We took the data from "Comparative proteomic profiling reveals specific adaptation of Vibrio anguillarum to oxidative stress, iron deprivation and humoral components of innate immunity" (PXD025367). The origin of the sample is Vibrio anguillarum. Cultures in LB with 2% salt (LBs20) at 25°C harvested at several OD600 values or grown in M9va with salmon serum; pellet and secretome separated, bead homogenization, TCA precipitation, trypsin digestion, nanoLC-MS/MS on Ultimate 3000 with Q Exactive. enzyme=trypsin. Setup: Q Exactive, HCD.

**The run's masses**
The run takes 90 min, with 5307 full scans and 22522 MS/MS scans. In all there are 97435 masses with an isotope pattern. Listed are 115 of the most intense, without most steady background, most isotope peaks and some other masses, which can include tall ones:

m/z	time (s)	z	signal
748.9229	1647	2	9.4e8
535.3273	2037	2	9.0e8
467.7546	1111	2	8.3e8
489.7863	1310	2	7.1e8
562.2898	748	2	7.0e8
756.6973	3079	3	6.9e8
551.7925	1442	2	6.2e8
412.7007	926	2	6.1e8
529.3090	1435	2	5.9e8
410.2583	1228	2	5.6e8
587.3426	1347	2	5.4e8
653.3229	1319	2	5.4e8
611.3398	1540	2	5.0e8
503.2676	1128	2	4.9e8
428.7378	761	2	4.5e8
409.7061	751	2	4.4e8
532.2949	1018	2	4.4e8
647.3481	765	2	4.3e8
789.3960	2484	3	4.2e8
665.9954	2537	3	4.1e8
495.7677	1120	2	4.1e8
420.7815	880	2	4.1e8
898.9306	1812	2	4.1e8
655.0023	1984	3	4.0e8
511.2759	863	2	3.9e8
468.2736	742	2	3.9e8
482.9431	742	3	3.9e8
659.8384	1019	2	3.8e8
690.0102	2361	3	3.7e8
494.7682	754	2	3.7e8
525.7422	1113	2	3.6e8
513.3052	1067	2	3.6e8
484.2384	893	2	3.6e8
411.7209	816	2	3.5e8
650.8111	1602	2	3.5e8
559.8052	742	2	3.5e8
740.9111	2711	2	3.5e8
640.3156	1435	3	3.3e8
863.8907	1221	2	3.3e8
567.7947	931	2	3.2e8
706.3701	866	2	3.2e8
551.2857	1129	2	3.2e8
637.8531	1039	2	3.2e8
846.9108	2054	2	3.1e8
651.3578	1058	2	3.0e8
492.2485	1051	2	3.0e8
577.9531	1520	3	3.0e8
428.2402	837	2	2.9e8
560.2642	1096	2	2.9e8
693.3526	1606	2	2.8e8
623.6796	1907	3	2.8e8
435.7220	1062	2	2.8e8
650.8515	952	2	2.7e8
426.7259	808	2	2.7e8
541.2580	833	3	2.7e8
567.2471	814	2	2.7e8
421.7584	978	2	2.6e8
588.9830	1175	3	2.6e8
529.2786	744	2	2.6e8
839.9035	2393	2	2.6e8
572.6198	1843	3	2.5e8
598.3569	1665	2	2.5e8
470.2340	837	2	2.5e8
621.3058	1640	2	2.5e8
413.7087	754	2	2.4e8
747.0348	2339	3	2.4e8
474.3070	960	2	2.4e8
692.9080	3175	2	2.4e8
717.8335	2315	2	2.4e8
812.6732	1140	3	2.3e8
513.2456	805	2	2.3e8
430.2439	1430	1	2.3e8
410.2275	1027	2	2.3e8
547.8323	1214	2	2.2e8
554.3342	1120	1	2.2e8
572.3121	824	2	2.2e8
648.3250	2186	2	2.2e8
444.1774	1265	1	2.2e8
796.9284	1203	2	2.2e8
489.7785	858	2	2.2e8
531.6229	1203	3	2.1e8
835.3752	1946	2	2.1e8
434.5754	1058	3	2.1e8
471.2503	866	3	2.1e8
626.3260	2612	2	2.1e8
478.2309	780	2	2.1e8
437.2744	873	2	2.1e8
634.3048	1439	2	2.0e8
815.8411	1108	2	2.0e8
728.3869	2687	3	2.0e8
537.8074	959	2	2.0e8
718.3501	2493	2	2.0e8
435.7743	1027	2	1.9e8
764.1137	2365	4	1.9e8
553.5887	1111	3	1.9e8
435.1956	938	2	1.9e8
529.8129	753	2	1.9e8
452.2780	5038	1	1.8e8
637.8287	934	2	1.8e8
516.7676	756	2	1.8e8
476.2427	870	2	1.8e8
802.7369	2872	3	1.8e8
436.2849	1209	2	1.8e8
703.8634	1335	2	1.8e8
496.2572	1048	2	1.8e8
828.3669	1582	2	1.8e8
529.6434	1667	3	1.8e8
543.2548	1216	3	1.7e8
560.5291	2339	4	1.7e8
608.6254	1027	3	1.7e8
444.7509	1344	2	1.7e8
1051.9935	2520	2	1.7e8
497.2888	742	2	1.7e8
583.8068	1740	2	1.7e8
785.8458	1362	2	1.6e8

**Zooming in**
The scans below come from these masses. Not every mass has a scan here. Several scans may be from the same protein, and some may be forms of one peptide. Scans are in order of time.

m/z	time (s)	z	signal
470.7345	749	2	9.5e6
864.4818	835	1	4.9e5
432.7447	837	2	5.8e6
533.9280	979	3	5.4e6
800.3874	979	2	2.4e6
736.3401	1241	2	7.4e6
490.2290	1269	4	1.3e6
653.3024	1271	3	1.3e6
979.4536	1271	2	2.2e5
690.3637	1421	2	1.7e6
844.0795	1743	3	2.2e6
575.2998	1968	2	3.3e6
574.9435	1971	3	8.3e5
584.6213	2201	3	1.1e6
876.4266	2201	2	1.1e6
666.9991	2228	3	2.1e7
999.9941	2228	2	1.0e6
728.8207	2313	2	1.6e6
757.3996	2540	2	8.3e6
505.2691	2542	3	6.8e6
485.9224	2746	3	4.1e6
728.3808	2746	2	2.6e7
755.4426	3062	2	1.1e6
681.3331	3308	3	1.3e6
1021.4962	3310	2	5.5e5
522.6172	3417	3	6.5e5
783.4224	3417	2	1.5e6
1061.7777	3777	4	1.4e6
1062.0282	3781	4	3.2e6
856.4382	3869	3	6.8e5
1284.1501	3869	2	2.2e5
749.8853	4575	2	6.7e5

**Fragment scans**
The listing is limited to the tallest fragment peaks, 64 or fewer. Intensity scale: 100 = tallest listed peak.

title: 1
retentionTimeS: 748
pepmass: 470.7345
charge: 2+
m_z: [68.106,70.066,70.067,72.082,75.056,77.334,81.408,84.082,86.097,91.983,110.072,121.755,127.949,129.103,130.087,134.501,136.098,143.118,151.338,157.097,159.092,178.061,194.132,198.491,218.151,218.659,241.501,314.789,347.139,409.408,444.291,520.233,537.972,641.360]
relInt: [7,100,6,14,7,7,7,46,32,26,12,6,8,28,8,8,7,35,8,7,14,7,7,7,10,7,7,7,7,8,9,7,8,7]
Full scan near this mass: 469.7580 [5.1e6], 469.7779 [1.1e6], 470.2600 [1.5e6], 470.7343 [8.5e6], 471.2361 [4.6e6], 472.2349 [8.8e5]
Annotated peaks: no ion series assigned
Rank 1: none found

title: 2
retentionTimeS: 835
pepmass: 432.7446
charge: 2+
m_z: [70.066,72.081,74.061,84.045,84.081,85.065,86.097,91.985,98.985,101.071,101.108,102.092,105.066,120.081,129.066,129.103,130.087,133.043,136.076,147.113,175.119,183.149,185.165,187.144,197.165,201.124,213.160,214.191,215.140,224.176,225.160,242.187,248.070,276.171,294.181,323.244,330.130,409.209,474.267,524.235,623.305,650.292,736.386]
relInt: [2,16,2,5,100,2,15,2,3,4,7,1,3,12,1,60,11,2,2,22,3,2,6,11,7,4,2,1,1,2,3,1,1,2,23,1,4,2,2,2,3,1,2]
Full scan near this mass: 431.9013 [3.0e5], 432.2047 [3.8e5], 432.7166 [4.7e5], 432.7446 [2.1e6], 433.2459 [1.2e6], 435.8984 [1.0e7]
Annotated peaks: y(1) +K = 147.113, y(2) +F = 294.181, y(3) +D = 409.209, y(4) +D = 524.235, y(5) +V = 623.305, y(6) +L = 736.386, b(2) +KL = 242.187, y(1)-H2O = 129.103, y(1)-NH3 = 130.087, y(2)-H2O = 276.171, b(2)-H2O = 224.176, b(2)-NH3 = 225.160, b(3)-H2O = 323.244, a(1) = 101.108, a(2) = 214.191, internal VDD = 330.130, imm V = 72.081, imm K-NH3 = 84.081, imm L/I = 86.097, imm F = 120.081
Rank 1: KLVDDFK
Estimated confidence: confident

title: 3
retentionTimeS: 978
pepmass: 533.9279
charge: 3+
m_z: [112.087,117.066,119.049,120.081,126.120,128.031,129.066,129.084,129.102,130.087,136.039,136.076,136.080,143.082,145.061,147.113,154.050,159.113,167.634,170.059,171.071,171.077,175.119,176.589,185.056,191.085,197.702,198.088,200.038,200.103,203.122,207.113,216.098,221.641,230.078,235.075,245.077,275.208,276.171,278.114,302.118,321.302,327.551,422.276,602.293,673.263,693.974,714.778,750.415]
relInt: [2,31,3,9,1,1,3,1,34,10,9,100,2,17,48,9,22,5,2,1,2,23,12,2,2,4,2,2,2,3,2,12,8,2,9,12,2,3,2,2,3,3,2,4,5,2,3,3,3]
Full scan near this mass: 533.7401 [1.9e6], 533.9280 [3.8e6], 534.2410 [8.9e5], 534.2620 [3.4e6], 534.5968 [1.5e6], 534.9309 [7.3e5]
Annotated peaks: y(1) +K = 147.113, y(2) +K = 275.208, y(3) +F = 422.276, y(6) +EAQ = 750.415, b(2) +SG = 145.061, b(3) +A = 216.098, y(1)-H2O = 129.102, y(1)-NH3 = 130.087, b(3)-H2O = 198.088, a(2) = 117.066, internal GA = 129.066, internal AQ = 200.103, internal ND = 230.078, internal DE = 245.077, internal FK = 276.171, internal YN = 278.114, imm F = 120.081, imm Y = 136.076
Rank 1: SGAYNDEIEAQFKK
Estimated confidence: fairly confident

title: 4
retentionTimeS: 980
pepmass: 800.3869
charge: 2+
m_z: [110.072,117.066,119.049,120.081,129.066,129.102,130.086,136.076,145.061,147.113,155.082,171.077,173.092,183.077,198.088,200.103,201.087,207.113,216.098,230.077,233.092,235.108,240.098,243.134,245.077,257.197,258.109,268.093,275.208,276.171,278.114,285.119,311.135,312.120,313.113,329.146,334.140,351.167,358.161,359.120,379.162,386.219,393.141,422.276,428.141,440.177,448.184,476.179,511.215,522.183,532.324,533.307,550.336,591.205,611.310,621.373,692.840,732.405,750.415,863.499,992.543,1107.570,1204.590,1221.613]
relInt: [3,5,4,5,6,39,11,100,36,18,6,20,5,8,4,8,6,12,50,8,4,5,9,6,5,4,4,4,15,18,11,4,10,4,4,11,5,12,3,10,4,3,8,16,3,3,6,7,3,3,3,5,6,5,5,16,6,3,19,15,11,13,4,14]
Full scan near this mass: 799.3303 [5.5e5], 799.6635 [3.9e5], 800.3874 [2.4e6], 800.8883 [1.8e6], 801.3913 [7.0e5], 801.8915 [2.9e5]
The same neutral mass as scan 3, at another charge and at about the same time. The peaks in common include that scan's b(2), b(3), y(1), y(2), y(3) and y(6).
Annotated peaks: y(1) +K = 147.113, y(2) +K = 275.208, y(3) +F = 422.276, y(4) +Q = 550.336, y(5) +A = 621.373, y(6) +E = 750.415, y(7) +I = 863.499, y(8) +E = 992.543, y(9) +D = 1107.570, y(10) +N = 1221.613, y(10)(2+) = 611.310, y(11)(2+) +Y = 692.840, b(2) +SG = 145.061, b(3) +A = 216.098, b(4) +Y = 379.162, y(1)-H2O = 129.102, y(1)-NH3 = 130.086, y(2)-H2O = 257.197, y(4)-H2O = 532.324, y(4)-NH3 = 533.307, y(6)-H2O = 732.405, y(10)-NH3 = 1204.590, b(3)-H2O = 198.088, b(5)-NH3 = 476.179, b(6)-NH3 = 591.205, a(2) = 117.066, a(4) = 351.167, internal GA = 129.066, internal EA-CO = 173.092, internal EA-H2O = 183.077, internal AQ = 200.103, internal EA = 201.087, internal AY-CO = 207.113, internal ND = 230.077, internal AY = 235.108, internal EI = 243.134, internal DE = 245.077, internal FK = 276.171, internal YN = 278.114, internal EAQ-H2O = 311.135, internal EAQ = 329.146, internal DEI = 358.161, internal NDE = 359.120, internal YND = 393.141, internal YNDE = 522.183, imm F = 120.081, imm Y = 136.076
Rank 1: SGAYNDEIEAQFKK
Estimated confidence: confident

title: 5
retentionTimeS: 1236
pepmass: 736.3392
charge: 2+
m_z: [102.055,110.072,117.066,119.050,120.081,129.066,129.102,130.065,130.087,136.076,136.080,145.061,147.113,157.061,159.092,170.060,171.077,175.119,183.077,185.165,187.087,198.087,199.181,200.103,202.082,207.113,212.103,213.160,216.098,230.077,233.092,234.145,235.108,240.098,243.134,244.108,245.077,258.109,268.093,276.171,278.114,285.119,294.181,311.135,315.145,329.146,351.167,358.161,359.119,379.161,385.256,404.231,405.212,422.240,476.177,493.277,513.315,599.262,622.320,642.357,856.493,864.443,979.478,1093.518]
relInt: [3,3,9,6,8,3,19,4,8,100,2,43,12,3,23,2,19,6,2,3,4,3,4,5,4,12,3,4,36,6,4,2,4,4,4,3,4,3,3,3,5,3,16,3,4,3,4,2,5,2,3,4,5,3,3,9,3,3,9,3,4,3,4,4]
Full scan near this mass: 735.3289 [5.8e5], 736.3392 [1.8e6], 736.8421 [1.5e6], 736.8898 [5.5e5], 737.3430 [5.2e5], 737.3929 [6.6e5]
Against scan 4, this peptide measures about 128.10 Da lighter. Shared peaks include scan 4's b(2), b(3), b(4) and y(1). Shifted by that mass: that scan's y(3) to 294.181 (y(2) here), y(4) to 422.240 (y(3) here), y(5) to 493.277 (y(4) here), y(6) to 622.320 (y(5) here), y(8) to 864.443 (y(7) here).
Annotated peaks: y(1) +K = 147.113, y(2) +F = 294.181, y(3) +Q = 422.240, y(4) +A = 493.277, y(5) +E = 622.320, y(7) +EI = 864.443, y(8) +D = 979.478, y(9) +N = 1093.518, b(2) +SG = 145.061, b(3) +A = 216.098, b(4) +Y = 379.161, y(1)-H2O = 129.102, y(1)-NH3 = 130.087, y(2)-H2O = 276.171, y(3)-H2O = 404.231, y(3)-NH3 = 405.212, b(3)-H2O = 198.087, b(5)-NH3 = 476.177, a(2) = 117.066, a(4) = 351.167, internal GA = 129.066, internal AQ = 200.103, internal ND-CO = 202.082, internal AY-CO = 207.113, internal ND = 230.077, internal AY = 235.108, internal EI = 243.134, internal DE = 245.077, internal YN = 278.114, internal EAQ-H2O = 311.135, internal EAQ = 329.146, internal DEI = 358.161, internal NDE = 359.119, imm E = 102.055, imm F = 120.081, imm Y = 136.076
Rank 1: SGAYNDEIEAQFK
Estimated confidence: confident

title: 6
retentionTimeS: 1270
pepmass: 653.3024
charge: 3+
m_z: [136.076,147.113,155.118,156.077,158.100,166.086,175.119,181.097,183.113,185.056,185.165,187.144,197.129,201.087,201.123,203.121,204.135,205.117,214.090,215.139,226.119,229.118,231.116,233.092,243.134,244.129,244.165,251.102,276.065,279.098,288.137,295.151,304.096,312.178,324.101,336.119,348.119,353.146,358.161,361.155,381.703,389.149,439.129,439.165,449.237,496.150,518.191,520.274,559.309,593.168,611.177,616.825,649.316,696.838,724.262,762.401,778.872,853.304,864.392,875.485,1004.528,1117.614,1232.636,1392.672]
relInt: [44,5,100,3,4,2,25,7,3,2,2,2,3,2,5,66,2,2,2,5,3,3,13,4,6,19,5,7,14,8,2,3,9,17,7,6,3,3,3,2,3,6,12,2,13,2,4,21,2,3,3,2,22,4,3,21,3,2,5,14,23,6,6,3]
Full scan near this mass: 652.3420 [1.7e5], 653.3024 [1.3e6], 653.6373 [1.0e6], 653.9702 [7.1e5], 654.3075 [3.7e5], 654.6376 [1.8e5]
Annotated peaks: y(1) +R = 175.119, y(2) +H = 312.178, y(3) +H = 449.237, y(4) +A = 520.274, y(5) +E = 649.316, y(6) +I = 762.401, y(6)(2+) = 381.703, y(7) +I = 875.485, y(8) +E = 1004.528, y(9) +I = 1117.614, y(9)(2+) = 559.309, y(10) +D = 1232.636, y(10)(2+) = 616.825, y(11) +C(+57.02) = 1392.672, y(11)(2+) = 696.838, y(14)(2+) +GDY = 864.392, b(2) +VM = 231.116, b(3) +G = 288.137, y(2)-NH3 = 295.151, a(2) = 203.121, internal EA = 201.087, internal DI-CO = 201.123, internal IE-CO = 215.139, internal DI = 229.118, internal IE = 243.134, internal DY-CO = 251.102, internal C(+57.02)D = 276.065, internal DY = 279.098, internal MGD = 304.096, internal YC(+57.02) = 324.101, internal GDY = 336.119, internal DIE = 358.161, internal C(+57.02)DI = 389.149, internal DYC(+57.02) = 439.129, internal GDYC(+57.02) = 496.150, internal C(+57.02)DIE = 518.191, imm Y = 136.076
Rank 1: VMGDYC(+57.02)DIEIIEAHHR
Estimated confidence: confident

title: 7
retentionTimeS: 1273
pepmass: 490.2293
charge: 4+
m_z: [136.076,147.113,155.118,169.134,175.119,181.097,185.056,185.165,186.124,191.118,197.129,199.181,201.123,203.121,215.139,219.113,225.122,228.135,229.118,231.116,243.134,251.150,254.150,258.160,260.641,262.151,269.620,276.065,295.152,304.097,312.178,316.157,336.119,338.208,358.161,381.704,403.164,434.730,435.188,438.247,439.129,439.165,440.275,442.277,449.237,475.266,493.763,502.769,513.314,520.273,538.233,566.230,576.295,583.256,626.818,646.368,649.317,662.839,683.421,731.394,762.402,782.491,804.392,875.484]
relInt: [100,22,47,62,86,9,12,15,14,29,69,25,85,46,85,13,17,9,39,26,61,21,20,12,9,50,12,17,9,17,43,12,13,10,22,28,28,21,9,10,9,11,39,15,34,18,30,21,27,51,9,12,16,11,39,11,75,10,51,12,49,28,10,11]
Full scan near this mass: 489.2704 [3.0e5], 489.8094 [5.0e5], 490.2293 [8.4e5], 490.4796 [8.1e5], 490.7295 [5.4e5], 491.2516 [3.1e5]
The same neutral mass as scan 6, at another charge and at about the same time. The peaks in common include scan 6's y(1), y(2), y(3), y(4), y(5), y(6), y(6)(2+) and y(7).
Annotated peaks: y(1) +R = 175.119, y(2) +H = 312.178, y(3) +H = 449.237, y(3)(2+) = 225.122, y(4) +A = 520.273, y(4)(2+) = 260.641, y(5) +E = 649.317, y(6) +I = 762.402, y(6)(2+) = 381.704, y(7) +I = 875.484, y(7)(2+) = 438.247, y(8)(2+) +E = 502.769, b(2) +VM = 231.116, b(4) +GD = 403.164, b(5) +Y = 566.230, y(2)-NH3 = 295.152, y(5)-H2O(2+) = 316.157, y(8)-H2O(2+) = 493.763, a(2) = 203.121, a(5) = 538.233, internal MGD = 304.097, internal GDY = 336.119, internal DIE = 358.161, internal DYC(+57.02) = 439.129, imm Y = 136.076
Rank 1: VMGDYC(+57.02)DIEIIEAHHR
Estimated confidence: confident

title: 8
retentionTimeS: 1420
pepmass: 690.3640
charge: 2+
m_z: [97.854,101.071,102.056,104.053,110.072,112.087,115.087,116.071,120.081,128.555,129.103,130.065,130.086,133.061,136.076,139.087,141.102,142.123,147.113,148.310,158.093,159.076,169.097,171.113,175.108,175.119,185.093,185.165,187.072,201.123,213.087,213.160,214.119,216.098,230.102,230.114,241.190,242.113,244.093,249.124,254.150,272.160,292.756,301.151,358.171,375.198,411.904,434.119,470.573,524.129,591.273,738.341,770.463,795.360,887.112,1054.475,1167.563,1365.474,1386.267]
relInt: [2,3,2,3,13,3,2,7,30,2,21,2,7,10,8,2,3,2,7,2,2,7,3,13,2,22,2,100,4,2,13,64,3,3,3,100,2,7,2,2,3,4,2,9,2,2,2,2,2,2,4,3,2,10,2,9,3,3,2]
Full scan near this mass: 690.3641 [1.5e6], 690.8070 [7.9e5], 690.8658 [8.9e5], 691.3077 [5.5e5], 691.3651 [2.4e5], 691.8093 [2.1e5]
Annotated peaks: y(1) +R = 175.119, y(3) +AE = 375.198, y(5) +SE = 591.273, y(6) +F = 738.341, y(7) +G = 795.360, y(10) +GTT = 1054.475, y(11) +I = 1167.563, b(2) +LV = 213.160, y(1)-NH3 = 158.093, y(3)-NH3 = 358.171, a(2) = 185.165, internal GT = 159.076, internal IG = 171.113, internal IGT-H2O = 254.150, internal IGT = 272.160, imm E = 102.056, imm R-NH3 = 112.087, imm F = 120.081
Rank 1: LVIGTTGFSEAER
Estimated confidence: confident

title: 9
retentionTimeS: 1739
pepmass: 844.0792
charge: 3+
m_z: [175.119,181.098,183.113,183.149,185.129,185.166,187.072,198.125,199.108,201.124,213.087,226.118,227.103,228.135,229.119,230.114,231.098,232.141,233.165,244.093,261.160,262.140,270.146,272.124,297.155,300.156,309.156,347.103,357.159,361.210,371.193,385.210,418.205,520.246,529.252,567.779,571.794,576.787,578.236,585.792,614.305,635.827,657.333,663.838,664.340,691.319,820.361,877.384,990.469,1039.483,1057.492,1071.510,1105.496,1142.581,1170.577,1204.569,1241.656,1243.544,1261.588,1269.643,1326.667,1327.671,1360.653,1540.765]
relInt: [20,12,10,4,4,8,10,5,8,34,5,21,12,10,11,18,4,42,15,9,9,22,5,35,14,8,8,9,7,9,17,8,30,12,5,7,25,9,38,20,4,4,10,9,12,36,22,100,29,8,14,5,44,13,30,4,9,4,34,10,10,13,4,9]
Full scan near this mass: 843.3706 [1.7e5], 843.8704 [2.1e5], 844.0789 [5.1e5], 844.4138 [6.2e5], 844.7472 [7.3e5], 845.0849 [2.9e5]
Annotated peaks: y(1) +R = 175.119, y(2) +G = 232.141, y(3)(2+) +E = 181.098, y(4) +G = 418.205, y(5) +C(+57.02) = 578.236, y(6) +L = 691.319, y(7) +E = 820.361, y(8) +G = 877.384, y(9) +I = 990.469, y(10) +D = 1105.496, y(11) +V = 1204.569, y(12) +G = 1261.588, y(13) +V = 1360.653, b(3) +VGA = 228.135, b(7) = 657.333, b(11) = 1057.492, b(11)(2+) = 529.252, b(12) +L = 1170.577, b(12)(2+) = 585.792, b(13) +V = 1269.643, b(14) +G = 1326.667, b(14)(2+) = 663.838, b(16) +VD = 1540.765, y(20)-NH3(2+) = 1071.510, b(11)-H2O = 1039.483, b(11)-H2O(2+) = 520.246, b(12)-H2O(2+) = 576.787, a(12) = 1142.581, a(13) = 1241.656, internal SL-H2O = 183.113, internal GE = 187.072, internal PE-CO = 199.108, internal SL = 201.124, internal PE = 227.103, internal DI = 229.119, internal GEG = 244.093, internal GVD = 272.124, internal IGE = 300.156, internal C(+57.02)GE = 347.103, internal VGVD = 371.193, internal GVDI = 385.210, b(14)(2+) isotope = 664.340, b(14) isotope = 1327.671
Rank 1: VGAGSERPESSLVGVDIGELC(+57.02)GEGR
Estimated confidence: confident

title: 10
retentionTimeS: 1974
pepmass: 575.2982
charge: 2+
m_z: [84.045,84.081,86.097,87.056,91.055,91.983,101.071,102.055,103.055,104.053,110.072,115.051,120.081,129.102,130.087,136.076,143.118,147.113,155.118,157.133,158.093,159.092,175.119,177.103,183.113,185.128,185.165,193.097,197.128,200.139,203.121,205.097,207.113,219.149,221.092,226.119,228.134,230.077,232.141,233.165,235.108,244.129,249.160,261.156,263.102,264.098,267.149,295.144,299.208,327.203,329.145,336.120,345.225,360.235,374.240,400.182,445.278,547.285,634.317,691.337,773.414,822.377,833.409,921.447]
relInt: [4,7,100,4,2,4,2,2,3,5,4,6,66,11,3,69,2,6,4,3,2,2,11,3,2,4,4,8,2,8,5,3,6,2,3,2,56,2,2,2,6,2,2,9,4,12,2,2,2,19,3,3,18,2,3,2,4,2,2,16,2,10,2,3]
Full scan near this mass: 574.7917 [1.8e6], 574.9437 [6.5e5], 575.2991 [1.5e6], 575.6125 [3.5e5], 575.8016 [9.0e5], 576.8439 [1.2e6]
Annotated peaks: y(1) +K = 147.113, y(2) +N = 261.156, y(3) +L = 374.240, y(4) +A = 445.278, y(7) +NDV = 773.414, b(2) +(+43.01)-GY = 264.098, y(1)-H2O = 129.102, y(1)-NH3 = 130.087, y(2)-NH3 = 244.129, internal NDV = 329.145, internal NDVA = 400.182, imm K-NH3 = 84.081, imm L/I = 86.097, imm N = 87.056, imm Y = 136.076
Rank 1: (+43.01)-GYLNDVALNK
Estimated confidence: leaning

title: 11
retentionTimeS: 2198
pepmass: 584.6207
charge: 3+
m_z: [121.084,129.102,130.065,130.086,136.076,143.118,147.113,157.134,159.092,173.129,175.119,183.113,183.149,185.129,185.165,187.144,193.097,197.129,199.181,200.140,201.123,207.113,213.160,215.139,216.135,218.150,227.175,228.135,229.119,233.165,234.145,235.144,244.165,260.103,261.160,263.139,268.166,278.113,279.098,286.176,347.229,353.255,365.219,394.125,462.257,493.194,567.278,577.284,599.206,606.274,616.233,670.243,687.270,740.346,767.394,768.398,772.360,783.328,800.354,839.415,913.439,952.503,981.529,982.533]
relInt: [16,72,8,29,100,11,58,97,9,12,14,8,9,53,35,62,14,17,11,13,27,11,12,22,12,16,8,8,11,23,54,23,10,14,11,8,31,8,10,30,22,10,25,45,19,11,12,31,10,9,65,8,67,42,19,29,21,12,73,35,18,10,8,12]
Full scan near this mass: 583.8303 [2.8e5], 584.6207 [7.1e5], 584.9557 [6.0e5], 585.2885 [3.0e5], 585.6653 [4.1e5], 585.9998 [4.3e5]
Annotated peaks: y(1) +K = 147.113, y(2) +S = 234.145, y(3) +L = 347.229, y(4) +D = 462.257, y(5) +D = 577.284, y(6) +Y = 740.346, y(7) +V = 839.415, y(8) +I = 952.503, b(5) = 616.233, b(6) +A = 687.270, b(7) +L = 800.354, b(8) +I = 913.439, y(1)-H2O = 129.102, y(1)-NH3 = 130.086, y(2)-H2O = 216.135, b(5)-NH3 = 599.206, b(6)-NH3 = 670.243, b(7)-NH3 = 783.328, a(7) = 772.360, internal AL-CO = 157.134, internal LS-CO = 173.129, internal LS-H2O = 183.113, internal AL = 185.129, internal IV-CO = 185.165, internal LI-CO = 199.181, internal LS = 201.123, internal IV = 213.160, internal LI = 227.175, internal DL = 229.119, internal VY-CO = 235.144, internal VY = 263.139, internal YD = 279.098, internal YDD = 394.125, internal VYDD = 493.194, imm Y = 136.076
Rank 1: (+43.01)-DRGEDALIVYDDLSK
Estimated confidence: fairly confident

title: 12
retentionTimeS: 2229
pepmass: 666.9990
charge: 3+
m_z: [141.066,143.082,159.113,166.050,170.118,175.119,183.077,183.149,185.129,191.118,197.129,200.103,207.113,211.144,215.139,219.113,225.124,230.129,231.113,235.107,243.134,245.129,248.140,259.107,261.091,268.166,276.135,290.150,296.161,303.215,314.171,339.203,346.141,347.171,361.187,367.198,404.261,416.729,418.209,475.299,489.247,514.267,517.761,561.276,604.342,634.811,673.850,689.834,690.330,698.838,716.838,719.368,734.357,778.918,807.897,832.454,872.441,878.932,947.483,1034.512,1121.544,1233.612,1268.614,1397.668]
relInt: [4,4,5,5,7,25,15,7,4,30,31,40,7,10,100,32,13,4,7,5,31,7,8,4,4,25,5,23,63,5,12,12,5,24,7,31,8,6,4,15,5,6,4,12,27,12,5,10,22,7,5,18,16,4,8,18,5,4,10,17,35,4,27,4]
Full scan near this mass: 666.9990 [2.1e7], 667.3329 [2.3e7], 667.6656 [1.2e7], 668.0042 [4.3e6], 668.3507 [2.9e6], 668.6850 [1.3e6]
Annotated peaks: y(1) +R = 175.119, y(2) +K = 303.215, y(3) +T = 404.261, y(4) +A = 475.299, y(5) +E = 604.342, y(6) +D = 719.368, y(7) +L = 832.454, y(7)(2+) = 416.729, y(8) +D = 947.483, y(9) +S = 1034.512, y(9)(2+) = 517.761, y(10) +S = 1121.544, y(10)(2+) = 561.276, y(11) +F = 1268.614, y(11)(2+) = 634.811, y(12)(2+) +Q = 698.838, y(13)(2+) +A = 734.357, y(14)(2+) +F = 807.897, y(16)(2+) +AA = 878.932, b(2) +EL = 243.134, b(3) +A = 314.171, y(12)-H2O(2+) = 689.834, y(12)-NH3(2+) = 690.330, b(2)-H2O = 225.124, b(3)-H2O = 296.161, b(4)-H2O = 367.198, b(5)-H2O = 514.267, a(2) = 215.139, internal AA = 143.082, internal LA = 185.129, internal AF-CO = 191.118, internal AQ = 200.103, internal FS-CO = 207.113, internal AF = 219.113, internal FS = 235.107, internal QF-CO = 248.140, internal QF = 276.135, internal AAF = 290.150, internal FAQ = 347.171, internal AAFA = 361.187, internal AFAQ = 418.209
Rank 1: ELAAFAQFSSDLDEATKR
Estimated confidence: confident

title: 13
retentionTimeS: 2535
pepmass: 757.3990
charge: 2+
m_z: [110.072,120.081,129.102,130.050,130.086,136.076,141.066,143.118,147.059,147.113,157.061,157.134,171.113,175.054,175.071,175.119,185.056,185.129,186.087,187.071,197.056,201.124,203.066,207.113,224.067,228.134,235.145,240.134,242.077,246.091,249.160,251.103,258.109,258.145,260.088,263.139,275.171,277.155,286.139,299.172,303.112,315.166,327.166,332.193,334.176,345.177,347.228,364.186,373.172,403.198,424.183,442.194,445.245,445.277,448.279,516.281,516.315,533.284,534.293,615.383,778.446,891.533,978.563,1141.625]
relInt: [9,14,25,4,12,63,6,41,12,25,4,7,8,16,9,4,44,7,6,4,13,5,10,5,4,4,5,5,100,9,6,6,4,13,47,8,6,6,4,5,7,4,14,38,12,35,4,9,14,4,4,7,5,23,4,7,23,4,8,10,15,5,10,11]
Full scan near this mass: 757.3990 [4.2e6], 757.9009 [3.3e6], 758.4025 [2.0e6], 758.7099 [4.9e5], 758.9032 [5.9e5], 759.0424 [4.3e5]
Annotated peaks: y(1) +K = 147.113, y(2) +Q = 275.171, y(3) +G = 332.193, y(4) +I = 445.277, y(5) +A = 516.315, y(6) +V = 615.383, y(7) +Y = 778.446, y(8) +I = 891.533, y(9) +S = 978.563, y(10) +Y = 1141.625, b(2) +DS = 203.066, b(3) +G = 260.088, b(4) +I = 373.172, y(1)-H2O = 129.102, y(1)-NH3 = 130.086, y(2)-NH3 = 258.145, y(3)-NH3 = 315.166, b(2)-H2O = 185.056, b(3)-H2O = 242.077, a(2) = 175.071, a(4) = 345.177, internal GI-CO = 143.118, internal AI-CO = 157.134, internal GI = 171.113, internal AI = 185.129, internal GQ = 186.087, internal SI = 201.124, internal YV-CO = 235.145, internal IY-CO = 249.160, internal YS = 251.103, internal YV = 263.139, internal IY = 277.155, internal IGQ = 299.172, internal GIY = 334.176, internal IYS = 364.186, imm Y = 136.076
Rank 1: DSGIYSIYVAIGQK
Estimated confidence: confident

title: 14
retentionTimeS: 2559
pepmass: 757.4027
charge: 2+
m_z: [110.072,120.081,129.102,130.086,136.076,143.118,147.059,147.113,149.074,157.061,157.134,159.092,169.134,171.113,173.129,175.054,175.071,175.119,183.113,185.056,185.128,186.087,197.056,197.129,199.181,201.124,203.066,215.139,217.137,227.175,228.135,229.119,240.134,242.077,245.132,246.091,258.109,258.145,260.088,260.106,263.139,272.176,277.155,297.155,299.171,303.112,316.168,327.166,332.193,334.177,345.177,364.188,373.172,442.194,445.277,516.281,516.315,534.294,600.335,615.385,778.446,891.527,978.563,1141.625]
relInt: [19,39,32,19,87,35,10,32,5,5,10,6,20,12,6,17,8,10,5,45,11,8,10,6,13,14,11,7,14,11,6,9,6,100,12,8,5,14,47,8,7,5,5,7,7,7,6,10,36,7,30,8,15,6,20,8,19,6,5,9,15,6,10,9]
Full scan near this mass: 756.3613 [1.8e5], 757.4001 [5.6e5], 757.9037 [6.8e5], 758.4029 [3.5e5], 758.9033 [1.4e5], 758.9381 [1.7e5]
Same precursor as scan 13 and at about the same time. Recurring here: scan 13's y(3), y(4), y(5), y(6), y(7), y(8), y(9) and y(10).
Annotated peaks: y(1) +K = 147.113, y(3) +GQ = 332.193, y(4) +I = 445.277, y(5) +A = 516.315, y(6) +V = 615.385, y(7) +Y = 778.446, y(8) +I = 891.527, y(9) +S = 978.563, y(10) +Y = 1141.625, b(2) +DS = 203.066, b(3) +G = 260.088, b(4) +I = 373.172, y(1)-H2O = 129.102, y(1)-NH3 = 130.086, y(2)-NH3 = 258.145, b(2)-H2O = 185.056, b(3)-H2O = 242.077, a(2) = 175.071, a(4) = 345.177, internal GI-CO = 143.118, internal AI-CO = 157.134, internal GI = 171.113, internal SI-CO = 173.129, internal SI-H2O = 183.113, internal AI = 185.128, internal GQ = 186.087, internal SI = 201.124, internal YV = 263.139, internal IY = 277.155, internal IGQ = 299.171, internal GIY = 334.177, internal IYS = 364.188, imm Y = 136.076
Rank 1: DSGIYSIYVAIGQK
Estimated confidence: confident

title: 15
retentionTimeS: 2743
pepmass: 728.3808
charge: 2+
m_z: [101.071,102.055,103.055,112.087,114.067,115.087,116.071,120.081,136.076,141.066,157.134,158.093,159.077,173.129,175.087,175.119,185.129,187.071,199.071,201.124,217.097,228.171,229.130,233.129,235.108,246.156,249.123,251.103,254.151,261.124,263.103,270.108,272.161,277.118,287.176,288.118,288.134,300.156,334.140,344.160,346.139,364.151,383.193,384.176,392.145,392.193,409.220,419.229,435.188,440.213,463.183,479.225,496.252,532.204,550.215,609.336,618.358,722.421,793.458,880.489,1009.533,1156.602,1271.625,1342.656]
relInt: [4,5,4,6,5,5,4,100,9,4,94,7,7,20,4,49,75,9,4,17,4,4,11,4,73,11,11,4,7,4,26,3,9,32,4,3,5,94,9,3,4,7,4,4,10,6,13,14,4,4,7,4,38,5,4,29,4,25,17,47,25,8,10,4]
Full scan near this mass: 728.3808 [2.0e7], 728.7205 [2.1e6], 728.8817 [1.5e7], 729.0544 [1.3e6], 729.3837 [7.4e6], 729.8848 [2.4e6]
Annotated peaks: y(1) +R = 175.119, y(2) +A = 246.156, y(3) +Y = 409.220, y(4) +S = 496.252, y(5) +L = 609.336, y(6) +L = 722.421, y(7) +A = 793.458, y(8) +S = 880.489, y(9) +E = 1009.533, y(10) +F = 1156.602, y(11) +D = 1271.625, y(12) +A = 1342.656, b(2) +LA = 185.129, b(3) +D = 300.156, y(1)-NH3 = 158.093, y(2)-NH3 = 229.130, y(3)-NH3 = 392.193, y(4)-NH3 = 479.225, a(2) = 157.134, a(3) = 272.161, internal SA-H2O = 141.066, internal SA = 159.077, internal LS-CO = 173.129, internal AD = 187.071, internal LS = 201.124, internal YA = 235.108, internal FE-CO = 249.123, internal SY = 251.103, internal DF = 263.103, internal ESA-H2O = 270.108, internal FE = 277.118, internal ESA = 288.118, internal ADF = 334.140, internal FES-H2O = 346.139, internal FES = 364.151, internal DFE = 392.145, internal FESA = 435.188, internal ADFE = 463.183, imm E = 102.055, imm R-NH3 = 112.087, imm F = 120.081, imm Y = 136.076
Rank 1: LADFESALLSYAR
Estimated confidence: confident

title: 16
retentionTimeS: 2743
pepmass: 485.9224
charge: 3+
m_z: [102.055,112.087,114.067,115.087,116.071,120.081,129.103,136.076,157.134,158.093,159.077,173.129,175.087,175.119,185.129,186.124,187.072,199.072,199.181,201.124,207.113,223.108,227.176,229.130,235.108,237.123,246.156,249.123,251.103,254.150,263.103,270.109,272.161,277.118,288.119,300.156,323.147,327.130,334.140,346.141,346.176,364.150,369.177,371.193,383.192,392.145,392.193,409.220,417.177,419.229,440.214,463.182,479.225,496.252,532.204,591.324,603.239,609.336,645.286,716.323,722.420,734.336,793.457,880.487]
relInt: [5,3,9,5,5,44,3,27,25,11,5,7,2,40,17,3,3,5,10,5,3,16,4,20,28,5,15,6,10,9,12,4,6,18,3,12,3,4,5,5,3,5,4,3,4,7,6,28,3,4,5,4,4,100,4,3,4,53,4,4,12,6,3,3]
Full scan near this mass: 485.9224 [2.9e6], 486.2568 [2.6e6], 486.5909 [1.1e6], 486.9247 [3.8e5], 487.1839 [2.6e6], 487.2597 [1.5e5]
Same neutral mass as scan 15, at another charge and at about the same time. The peaks in common include that scan's y(1), y(2), y(3), y(4), y(5), y(6), y(7) and y(8).
Annotated peaks: y(1) +R = 175.119, y(2) +A = 246.156, y(3) +Y = 409.220, y(4) +S = 496.252, y(5) +L = 609.336, y(6) +L = 722.420, y(7) +A = 793.457, y(8) +S = 880.487, b(2) +LA = 185.129, b(3) +D = 300.156, b(7) = 734.336, y(1)-NH3 = 158.093, y(2)-NH3 = 229.130, y(3)-NH3 = 392.193, y(4)-NH3 = 479.225, y(5)-H2O = 591.324, b(6)-H2O = 645.286, b(7)-H2O = 716.323, a(2) = 157.134, a(3) = 272.161, internal SA = 159.077, internal LS-CO = 173.129, internal AD = 187.072, internal LL-CO = 199.181, internal LS = 201.124, internal YA-CO = 207.113, internal SY-CO = 223.108, internal LL = 227.176, internal YA = 235.108, internal FE-CO = 249.123, internal SY = 251.103, internal DF = 263.103, internal ESA-H2O = 270.109, internal FE = 277.118, internal ESA = 288.119, internal ADF = 334.140, internal FES-H2O = 346.141, internal FES = 364.150, internal DFE = 392.145, internal ADFE = 463.182, imm E = 102.055, imm R-NH3 = 112.087, imm F = 120.081, imm Y = 136.076
Rank 1: LADFESALLSYAR
Estimated confidence: confident

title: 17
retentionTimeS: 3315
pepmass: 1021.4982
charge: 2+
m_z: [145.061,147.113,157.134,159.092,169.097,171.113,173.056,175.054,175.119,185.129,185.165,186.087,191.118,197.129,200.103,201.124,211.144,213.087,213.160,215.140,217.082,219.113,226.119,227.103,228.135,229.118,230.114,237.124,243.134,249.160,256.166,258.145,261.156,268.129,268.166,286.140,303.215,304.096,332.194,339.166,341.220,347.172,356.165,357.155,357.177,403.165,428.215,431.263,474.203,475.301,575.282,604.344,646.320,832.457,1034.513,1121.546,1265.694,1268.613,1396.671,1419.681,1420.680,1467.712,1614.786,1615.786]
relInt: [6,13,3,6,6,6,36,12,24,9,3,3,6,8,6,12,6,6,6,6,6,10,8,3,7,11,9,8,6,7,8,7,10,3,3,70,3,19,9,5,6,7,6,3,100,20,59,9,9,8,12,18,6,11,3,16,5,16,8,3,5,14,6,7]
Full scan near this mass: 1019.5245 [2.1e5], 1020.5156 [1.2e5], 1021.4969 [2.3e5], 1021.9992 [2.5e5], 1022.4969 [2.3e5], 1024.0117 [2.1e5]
Relative to scan 12, the neutral mass is about 43.01 Da heavier. Shared peaks include that scan's y(1), y(2), y(4), y(5), y(7), y(9), y(10) and y(11). Shifted by that mass: that scan's b(2) to 286.140, b(3) to 357.177.
Annotated peaks: y(1) +R = 175.119, y(2) +K = 303.215, y(4) +AT = 475.301, y(5) +E = 604.344, y(7) +LD = 832.457, y(9) +SD = 1034.513, y(10) +S = 1121.546, y(11) +F = 1268.613, y(12) +Q = 1396.671, y(13) +A = 1467.712, y(14) +F = 1614.786, b(1) +(+43.01)-E = 173.056, b(2) +L = 286.140, b(3) +A = 357.177, b(4) +A = 428.215, b(5) +F = 575.282, b(6) +A = 646.320, b(2)-H2O = 268.129, b(3)-H2O = 339.166, a(1) = 145.061, a(2) = 258.145, internal LA-CO = 157.134, internal LA = 185.129, internal AF-CO = 191.118, internal AQ = 200.103, internal DL-CO = 201.124, internal AF = 219.113, internal DL = 229.118, internal LAA = 256.166, internal FAQ = 347.172, y(14) isotope = 1615.786
Rank 1: (+43.01)-ELAAFAQFSSDLDEATKR
Estimated confidence: fairly confident

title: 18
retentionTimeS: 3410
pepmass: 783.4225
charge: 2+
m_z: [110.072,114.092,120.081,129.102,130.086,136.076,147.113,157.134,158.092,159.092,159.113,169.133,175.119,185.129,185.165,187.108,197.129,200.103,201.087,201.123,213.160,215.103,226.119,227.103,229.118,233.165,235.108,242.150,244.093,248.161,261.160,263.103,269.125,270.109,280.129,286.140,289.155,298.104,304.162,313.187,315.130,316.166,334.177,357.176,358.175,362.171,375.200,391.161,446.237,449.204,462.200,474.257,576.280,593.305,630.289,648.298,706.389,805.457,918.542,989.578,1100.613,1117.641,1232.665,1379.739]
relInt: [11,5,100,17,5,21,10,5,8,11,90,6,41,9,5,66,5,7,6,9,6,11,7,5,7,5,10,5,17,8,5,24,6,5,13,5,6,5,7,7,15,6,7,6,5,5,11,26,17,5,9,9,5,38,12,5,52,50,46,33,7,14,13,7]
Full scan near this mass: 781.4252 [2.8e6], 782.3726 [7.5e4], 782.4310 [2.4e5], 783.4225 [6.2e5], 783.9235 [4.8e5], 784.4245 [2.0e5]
Annotated peaks: y(1) +R = 175.119, y(2) +E = 304.162, y(3) +A = 375.200, y(4) +A = 446.237, y(5) +F = 593.305, y(6) +I = 706.389, y(7) +V = 805.457, y(8) +L = 918.542, y(9) +A = 989.578, y(10) +Q = 1117.641, y(11) +D = 1232.665, y(12) +F = 1379.739, b(2) +SV = 187.108, b(3) +F = 334.177, b(4) +D = 449.204, b(6) +QA = 648.298, y(1)-NH3 = 158.092, y(3)-NH3 = 358.175, y(5)-NH3 = 576.280, y(10)-NH3 = 1100.613, b(3)-H2O = 316.166, b(6)-H2O = 630.289, a(2) = 159.113, internal AL-CO = 157.134, internal AL = 185.129, internal LV-CO = 185.165, internal QA = 200.103, internal AE = 201.087, internal LV = 213.160, internal IF-CO = 233.165, internal FD-CO = 235.108, internal DQ = 244.093, internal IF = 261.160, internal FD = 263.103, internal QAL = 313.187, internal DQA = 315.130, internal VFD = 362.171, internal FDQ = 391.161, internal FDQA = 462.200, imm F = 120.081
Rank 1: SVFDQALVIFAAER
Estimated confidence: confident

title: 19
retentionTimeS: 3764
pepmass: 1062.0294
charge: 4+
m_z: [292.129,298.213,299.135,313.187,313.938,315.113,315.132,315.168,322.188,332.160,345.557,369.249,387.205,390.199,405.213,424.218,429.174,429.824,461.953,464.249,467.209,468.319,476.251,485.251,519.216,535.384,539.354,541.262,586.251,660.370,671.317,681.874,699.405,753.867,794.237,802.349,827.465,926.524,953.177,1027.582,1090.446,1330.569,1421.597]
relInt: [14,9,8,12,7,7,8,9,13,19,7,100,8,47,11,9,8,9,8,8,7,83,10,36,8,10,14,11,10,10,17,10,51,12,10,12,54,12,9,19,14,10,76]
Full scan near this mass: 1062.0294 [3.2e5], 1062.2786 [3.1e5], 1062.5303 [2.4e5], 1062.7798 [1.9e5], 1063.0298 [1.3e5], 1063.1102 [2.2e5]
Annotated peaks: y(2) +FR = 322.188, y(3) +Y = 485.251, y(5) +GE = 671.317, y(6) +M = 802.349, y(9) +GC(+57.02)A = 1090.446, y(12) +PYA = 1421.597, b(13)(2+) = 681.874, y(4)-NH3(2+) = 299.135, internal YAG = 292.129, internal VVV = 298.213, internal ALQ = 313.187, internal NTV = 315.168, internal APY = 332.160, internal VVVA = 369.249, internal LQY = 405.213, internal ALQY = 476.251
Rank 1: KLEEHGALANTVVVVASASESAALQYLAPYAGC(+57.02)AMGEYFR selected as M+1
Estimated confidence: tentative

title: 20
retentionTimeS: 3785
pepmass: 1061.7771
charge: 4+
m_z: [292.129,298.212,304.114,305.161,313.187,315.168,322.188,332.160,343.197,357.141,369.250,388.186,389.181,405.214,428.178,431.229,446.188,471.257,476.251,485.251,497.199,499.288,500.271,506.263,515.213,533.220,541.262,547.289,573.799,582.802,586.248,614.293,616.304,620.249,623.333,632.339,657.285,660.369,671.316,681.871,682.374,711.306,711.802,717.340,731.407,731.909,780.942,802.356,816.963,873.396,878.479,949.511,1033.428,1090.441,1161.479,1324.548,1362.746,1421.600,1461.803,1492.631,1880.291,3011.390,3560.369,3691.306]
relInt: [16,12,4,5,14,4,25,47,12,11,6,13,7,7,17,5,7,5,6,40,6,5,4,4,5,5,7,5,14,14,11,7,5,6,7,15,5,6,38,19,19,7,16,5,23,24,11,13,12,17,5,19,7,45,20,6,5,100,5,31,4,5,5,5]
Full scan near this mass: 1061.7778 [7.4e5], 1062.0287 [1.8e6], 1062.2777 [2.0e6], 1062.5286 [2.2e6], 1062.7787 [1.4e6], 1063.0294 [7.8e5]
Annotated peaks: y(2) +FR = 322.188, y(3) +Y = 485.251, y(4) +E = 614.293, y(5) +G = 671.316, y(6) +M = 802.356, y(7) +A = 873.396, y(8) +C(+57.02) = 1033.428, y(9) +G = 1090.441, y(10) +A = 1161.479, y(11) +Y = 1324.548, y(12) +P = 1421.600, y(12)(2+) = 711.306, y(13) +A = 1492.631, b(4) = 500.271, b(8) = 878.479, b(9) +A = 949.511, b(11)(2+) +NT = 582.802, b(12)(2+) +V = 632.339, b(13) +V = 1362.746, b(13)(2+) = 681.871, b(14) +V = 1461.803, b(14)(2+) = 731.407, b(15)(2+) +V = 780.942, y(2)-NH3 = 305.161, b(8)-NH3(2+) = 431.229, b(11)-H2O(2+) = 573.799, b(12)-H2O(2+) = 623.333, internal QY = 292.129, internal VVV = 298.212, internal SES = 304.114, internal ALQ = 313.187, internal NTV = 315.168, internal APY = 332.160, internal SAAL = 343.197, internal VVVA = 369.250, internal PYAG = 389.181, internal LQY = 405.214, internal ALQY = 476.251, internal PYAGC(+57.02)A = 620.249, b(13)(2+) isotope = 682.374, b(14)(2+) isotope = 731.909
Rank 1: KLEEHGALANTVVVVASASESAALQYLAPYAGC(+57.02)AMGEYFR
Estimated confidence: confident

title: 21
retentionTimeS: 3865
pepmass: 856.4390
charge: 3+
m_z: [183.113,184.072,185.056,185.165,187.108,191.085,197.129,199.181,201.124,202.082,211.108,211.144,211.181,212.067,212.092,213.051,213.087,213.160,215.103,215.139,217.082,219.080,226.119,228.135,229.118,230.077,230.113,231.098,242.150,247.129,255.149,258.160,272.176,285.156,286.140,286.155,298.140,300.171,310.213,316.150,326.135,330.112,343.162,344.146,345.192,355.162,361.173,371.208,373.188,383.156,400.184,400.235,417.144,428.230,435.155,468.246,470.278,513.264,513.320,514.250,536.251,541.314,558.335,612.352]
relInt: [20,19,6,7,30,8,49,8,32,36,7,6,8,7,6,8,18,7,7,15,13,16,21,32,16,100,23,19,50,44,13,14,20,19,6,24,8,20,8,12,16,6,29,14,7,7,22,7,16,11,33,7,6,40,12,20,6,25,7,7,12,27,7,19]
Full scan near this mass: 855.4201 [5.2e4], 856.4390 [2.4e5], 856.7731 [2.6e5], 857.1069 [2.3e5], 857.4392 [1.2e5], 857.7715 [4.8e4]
Annotated peaks: y(2) +DL = 247.129, y(3) +N = 361.173, b(3) +AAV = 242.150, b(4) +W = 428.230, b(5) +L = 541.314, b(6) +A = 612.352, y(2)-H2O = 229.118, y(3)-H2O = 343.162, y(3)-NH3 = 344.146, y(5)-H2O = 513.264, y(5)-NH3 = 514.250, a(4) = 400.235, a(5) = 513.320, internal PAG = 226.119, internal GLN = 285.156, internal TDV-H2O = 298.140, internal TDV = 316.150, internal WLA = 371.208, internal PAGF = 373.188, internal GLND = 400.184, internal SMTD = 435.155, internal AVWL = 470.278, internal PAGFY = 536.251
Rank 1: AAVWLADKPAGFYSMTDVLGLNDL
Estimated confidence: fairly confident

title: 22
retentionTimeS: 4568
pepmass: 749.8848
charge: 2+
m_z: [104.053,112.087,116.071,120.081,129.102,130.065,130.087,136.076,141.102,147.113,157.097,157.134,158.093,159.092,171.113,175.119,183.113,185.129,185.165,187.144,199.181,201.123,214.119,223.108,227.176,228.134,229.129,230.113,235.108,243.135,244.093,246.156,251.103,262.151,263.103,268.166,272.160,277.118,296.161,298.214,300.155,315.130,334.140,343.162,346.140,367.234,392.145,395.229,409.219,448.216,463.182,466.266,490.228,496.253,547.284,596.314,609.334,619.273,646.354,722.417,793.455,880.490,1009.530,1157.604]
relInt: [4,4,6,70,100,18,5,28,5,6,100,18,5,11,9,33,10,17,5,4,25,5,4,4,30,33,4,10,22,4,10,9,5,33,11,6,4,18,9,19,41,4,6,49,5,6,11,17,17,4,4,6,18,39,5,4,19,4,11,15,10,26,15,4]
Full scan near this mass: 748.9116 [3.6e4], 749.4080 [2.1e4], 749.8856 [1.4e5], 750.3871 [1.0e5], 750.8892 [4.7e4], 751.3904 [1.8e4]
Against scan 15, the neutral mass is about 43.01 Da heavier. Shared peaks include that scan's y(2), y(3), y(4), y(5), y(6), y(7), y(8) and y(9). Moved by the same mass: that scan's b(2) to 228.134, b(3) to 343.162.
Annotated peaks: y(1) +R = 175.119, y(2) +A = 246.156, y(3) +Y = 409.219, y(4) +S = 496.253, y(5) +L = 609.334, y(6) +L = 722.417, y(7) +A = 793.455, y(8) +S = 880.490, y(9) +E = 1009.530, b(1) +(+43.01)-L = 157.097, b(2) +A = 228.134, b(3) +D = 343.162, b(4) +F = 490.228, b(5) +E = 619.273, y(1)-NH3 = 158.093, y(2)-NH3 = 229.129, a(1) = 129.102, internal AL-CO = 157.134, internal LS-H2O = 183.113, internal AL = 185.129, internal LL-CO = 199.181, internal LS = 201.123, internal SY-CO = 223.108, internal LL = 227.176, internal YA = 235.108, internal SY = 251.103, internal DF = 263.103, internal SAL = 272.160, internal FE = 277.118, internal ALL = 298.214, internal ADF = 334.140, internal DFE = 392.145, internal ADFE = 463.182, imm R-NH3 = 112.087, imm F = 120.081, imm Y = 136.076
Rank 1: (+43.01)-LADFESALLSYAR
Estimated confidence: fairly confident

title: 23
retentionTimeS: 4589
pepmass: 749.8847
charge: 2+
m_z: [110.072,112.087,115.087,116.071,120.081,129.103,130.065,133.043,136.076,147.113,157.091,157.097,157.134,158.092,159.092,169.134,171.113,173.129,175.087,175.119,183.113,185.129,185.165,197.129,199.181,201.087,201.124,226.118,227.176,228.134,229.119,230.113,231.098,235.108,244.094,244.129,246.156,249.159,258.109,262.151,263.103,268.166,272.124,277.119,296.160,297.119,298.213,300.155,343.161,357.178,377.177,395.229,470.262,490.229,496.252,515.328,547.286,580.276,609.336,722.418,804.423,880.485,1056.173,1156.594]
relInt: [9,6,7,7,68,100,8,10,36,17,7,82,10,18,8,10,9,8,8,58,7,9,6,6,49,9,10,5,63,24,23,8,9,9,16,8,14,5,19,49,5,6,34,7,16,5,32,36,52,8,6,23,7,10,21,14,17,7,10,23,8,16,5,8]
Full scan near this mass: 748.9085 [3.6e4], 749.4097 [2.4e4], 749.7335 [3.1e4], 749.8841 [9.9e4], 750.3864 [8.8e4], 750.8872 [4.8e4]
The same precursor as scan 22 and at about the same time. The peaks in common include that scan's b(3), b(4), y(1), y(2), y(4), y(5), y(6) and y(8).
Annotated peaks: y(1) +R = 175.119, y(2) +A = 246.156, y(4) +SY = 496.252, y(5) +L = 609.336, y(6) +L = 722.418, y(8) +SA = 880.485, y(10) +FE = 1156.594, b(1) +(+43.01)-L = 157.097, b(2) +A = 228.134, b(3) +D = 343.161, b(4) +F = 490.229, y(1)-NH3 = 158.092, a(1) = 129.103, internal AL-CO = 157.134, internal LS-CO = 173.129, internal LS-H2O = 183.113, internal AL = 185.129, internal LL-CO = 199.181, internal LS = 201.124, internal LL = 227.176, internal YA = 235.108, internal DF = 263.103, internal FE = 277.119, internal ALL = 298.213, imm R-NH3 = 112.087, imm F = 120.081, imm Y = 136.076
Rank 1: (+43.01)-LADFESALLSYAR
Estimated confidence: fairly confident

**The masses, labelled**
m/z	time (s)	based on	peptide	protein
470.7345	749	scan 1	unknown	-
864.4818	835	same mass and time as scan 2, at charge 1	KLVDDFK	atpA
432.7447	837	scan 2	KLVDDFK	atpA
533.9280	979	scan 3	SGAYNDEIEAQFKK	atpA
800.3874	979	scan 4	SGAYNDEIEAQFKK	atpA
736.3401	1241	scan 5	SGAYNDEIEAQFK	atpA
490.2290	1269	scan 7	VMGDYC(+57.02)DIEIIEAHHR	dapB
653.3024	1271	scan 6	VMGDYC(+57.02)DIEIIEAHHR	dapB
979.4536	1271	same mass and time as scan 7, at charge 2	VMGDYC(+57.02)DIEIIEAHHR	dapB
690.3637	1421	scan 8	LVIGTTGFSEAER	dapB
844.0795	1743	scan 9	VGAGSERPESSLVGVDIGELC(+57.02)GEGR	dapB
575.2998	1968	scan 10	(+43.01)-GYLNDVALNK (uncertain)	atpA, if the peptide is right
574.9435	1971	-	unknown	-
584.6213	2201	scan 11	(+43.01)-DRGEDALIVYDDLSK	atpA
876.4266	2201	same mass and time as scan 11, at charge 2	(+43.01)-DRGEDALIVYDDLSK	atpA
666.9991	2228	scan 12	ELAAFAQFSSDLDEATKR	atpA
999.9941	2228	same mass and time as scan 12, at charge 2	ELAAFAQFSSDLDEATKR	atpA
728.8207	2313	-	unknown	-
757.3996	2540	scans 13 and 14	DSGIYSIYVAIGQK	atpA
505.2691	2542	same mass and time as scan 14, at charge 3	DSGIYSIYVAIGQK	atpA
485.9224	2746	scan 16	LADFESALLSYAR	atpA
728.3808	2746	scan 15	LADFESALLSYAR	atpA
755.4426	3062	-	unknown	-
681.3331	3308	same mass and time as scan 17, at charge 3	(+43.01)-ELAAFAQFSSDLDEATKR	atpA
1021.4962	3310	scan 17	(+43.01)-ELAAFAQFSSDLDEATKR	atpA
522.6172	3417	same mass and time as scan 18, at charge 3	SVFDQALVIFAAER	atpA
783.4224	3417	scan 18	SVFDQALVIFAAER	atpA
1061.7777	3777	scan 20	KLEEHGALANTVVVVASASESAALQYLAPYAGC(+57.02)AMGEYFR	atpA
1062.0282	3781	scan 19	KLEEHGALANTVVVVASASESAALQYLAPYAGC(+57.02)AMGEYFR selected as M+1 (uncertain)	atpA, if the peptide is right
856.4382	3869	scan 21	AAVWLADKPAGFYSMTDVLGLNDL	dapB
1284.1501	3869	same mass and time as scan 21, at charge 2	AAVWLADKPAGFYSMTDVLGLNDL	dapB
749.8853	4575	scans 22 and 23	(+43.01)-LADFESALLSYAR	atpA

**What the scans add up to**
- Scans 2, 3, 4, 5, 11, 12, 13, 14, 15, 16, 17, 18, 20, 22 and 23: 9 peptides of ATP synthase subunit alpha (atpA, A0A191W7I8). These scans cover residues 188-201, 211-265, 402-419, 440-453, 464-476 and 489-508 of its 513 residues. Scans 10 and 19 may belong here too.
- Scans 6, 7, 8, 9 and 21: 4 peptides of 4-hydroxy-tetrahydrodipicolinate reductase (dapB, A0A191W606). These scans cover residues 29-53, 95-107, 142-157 and 246-269 of its 269 residues.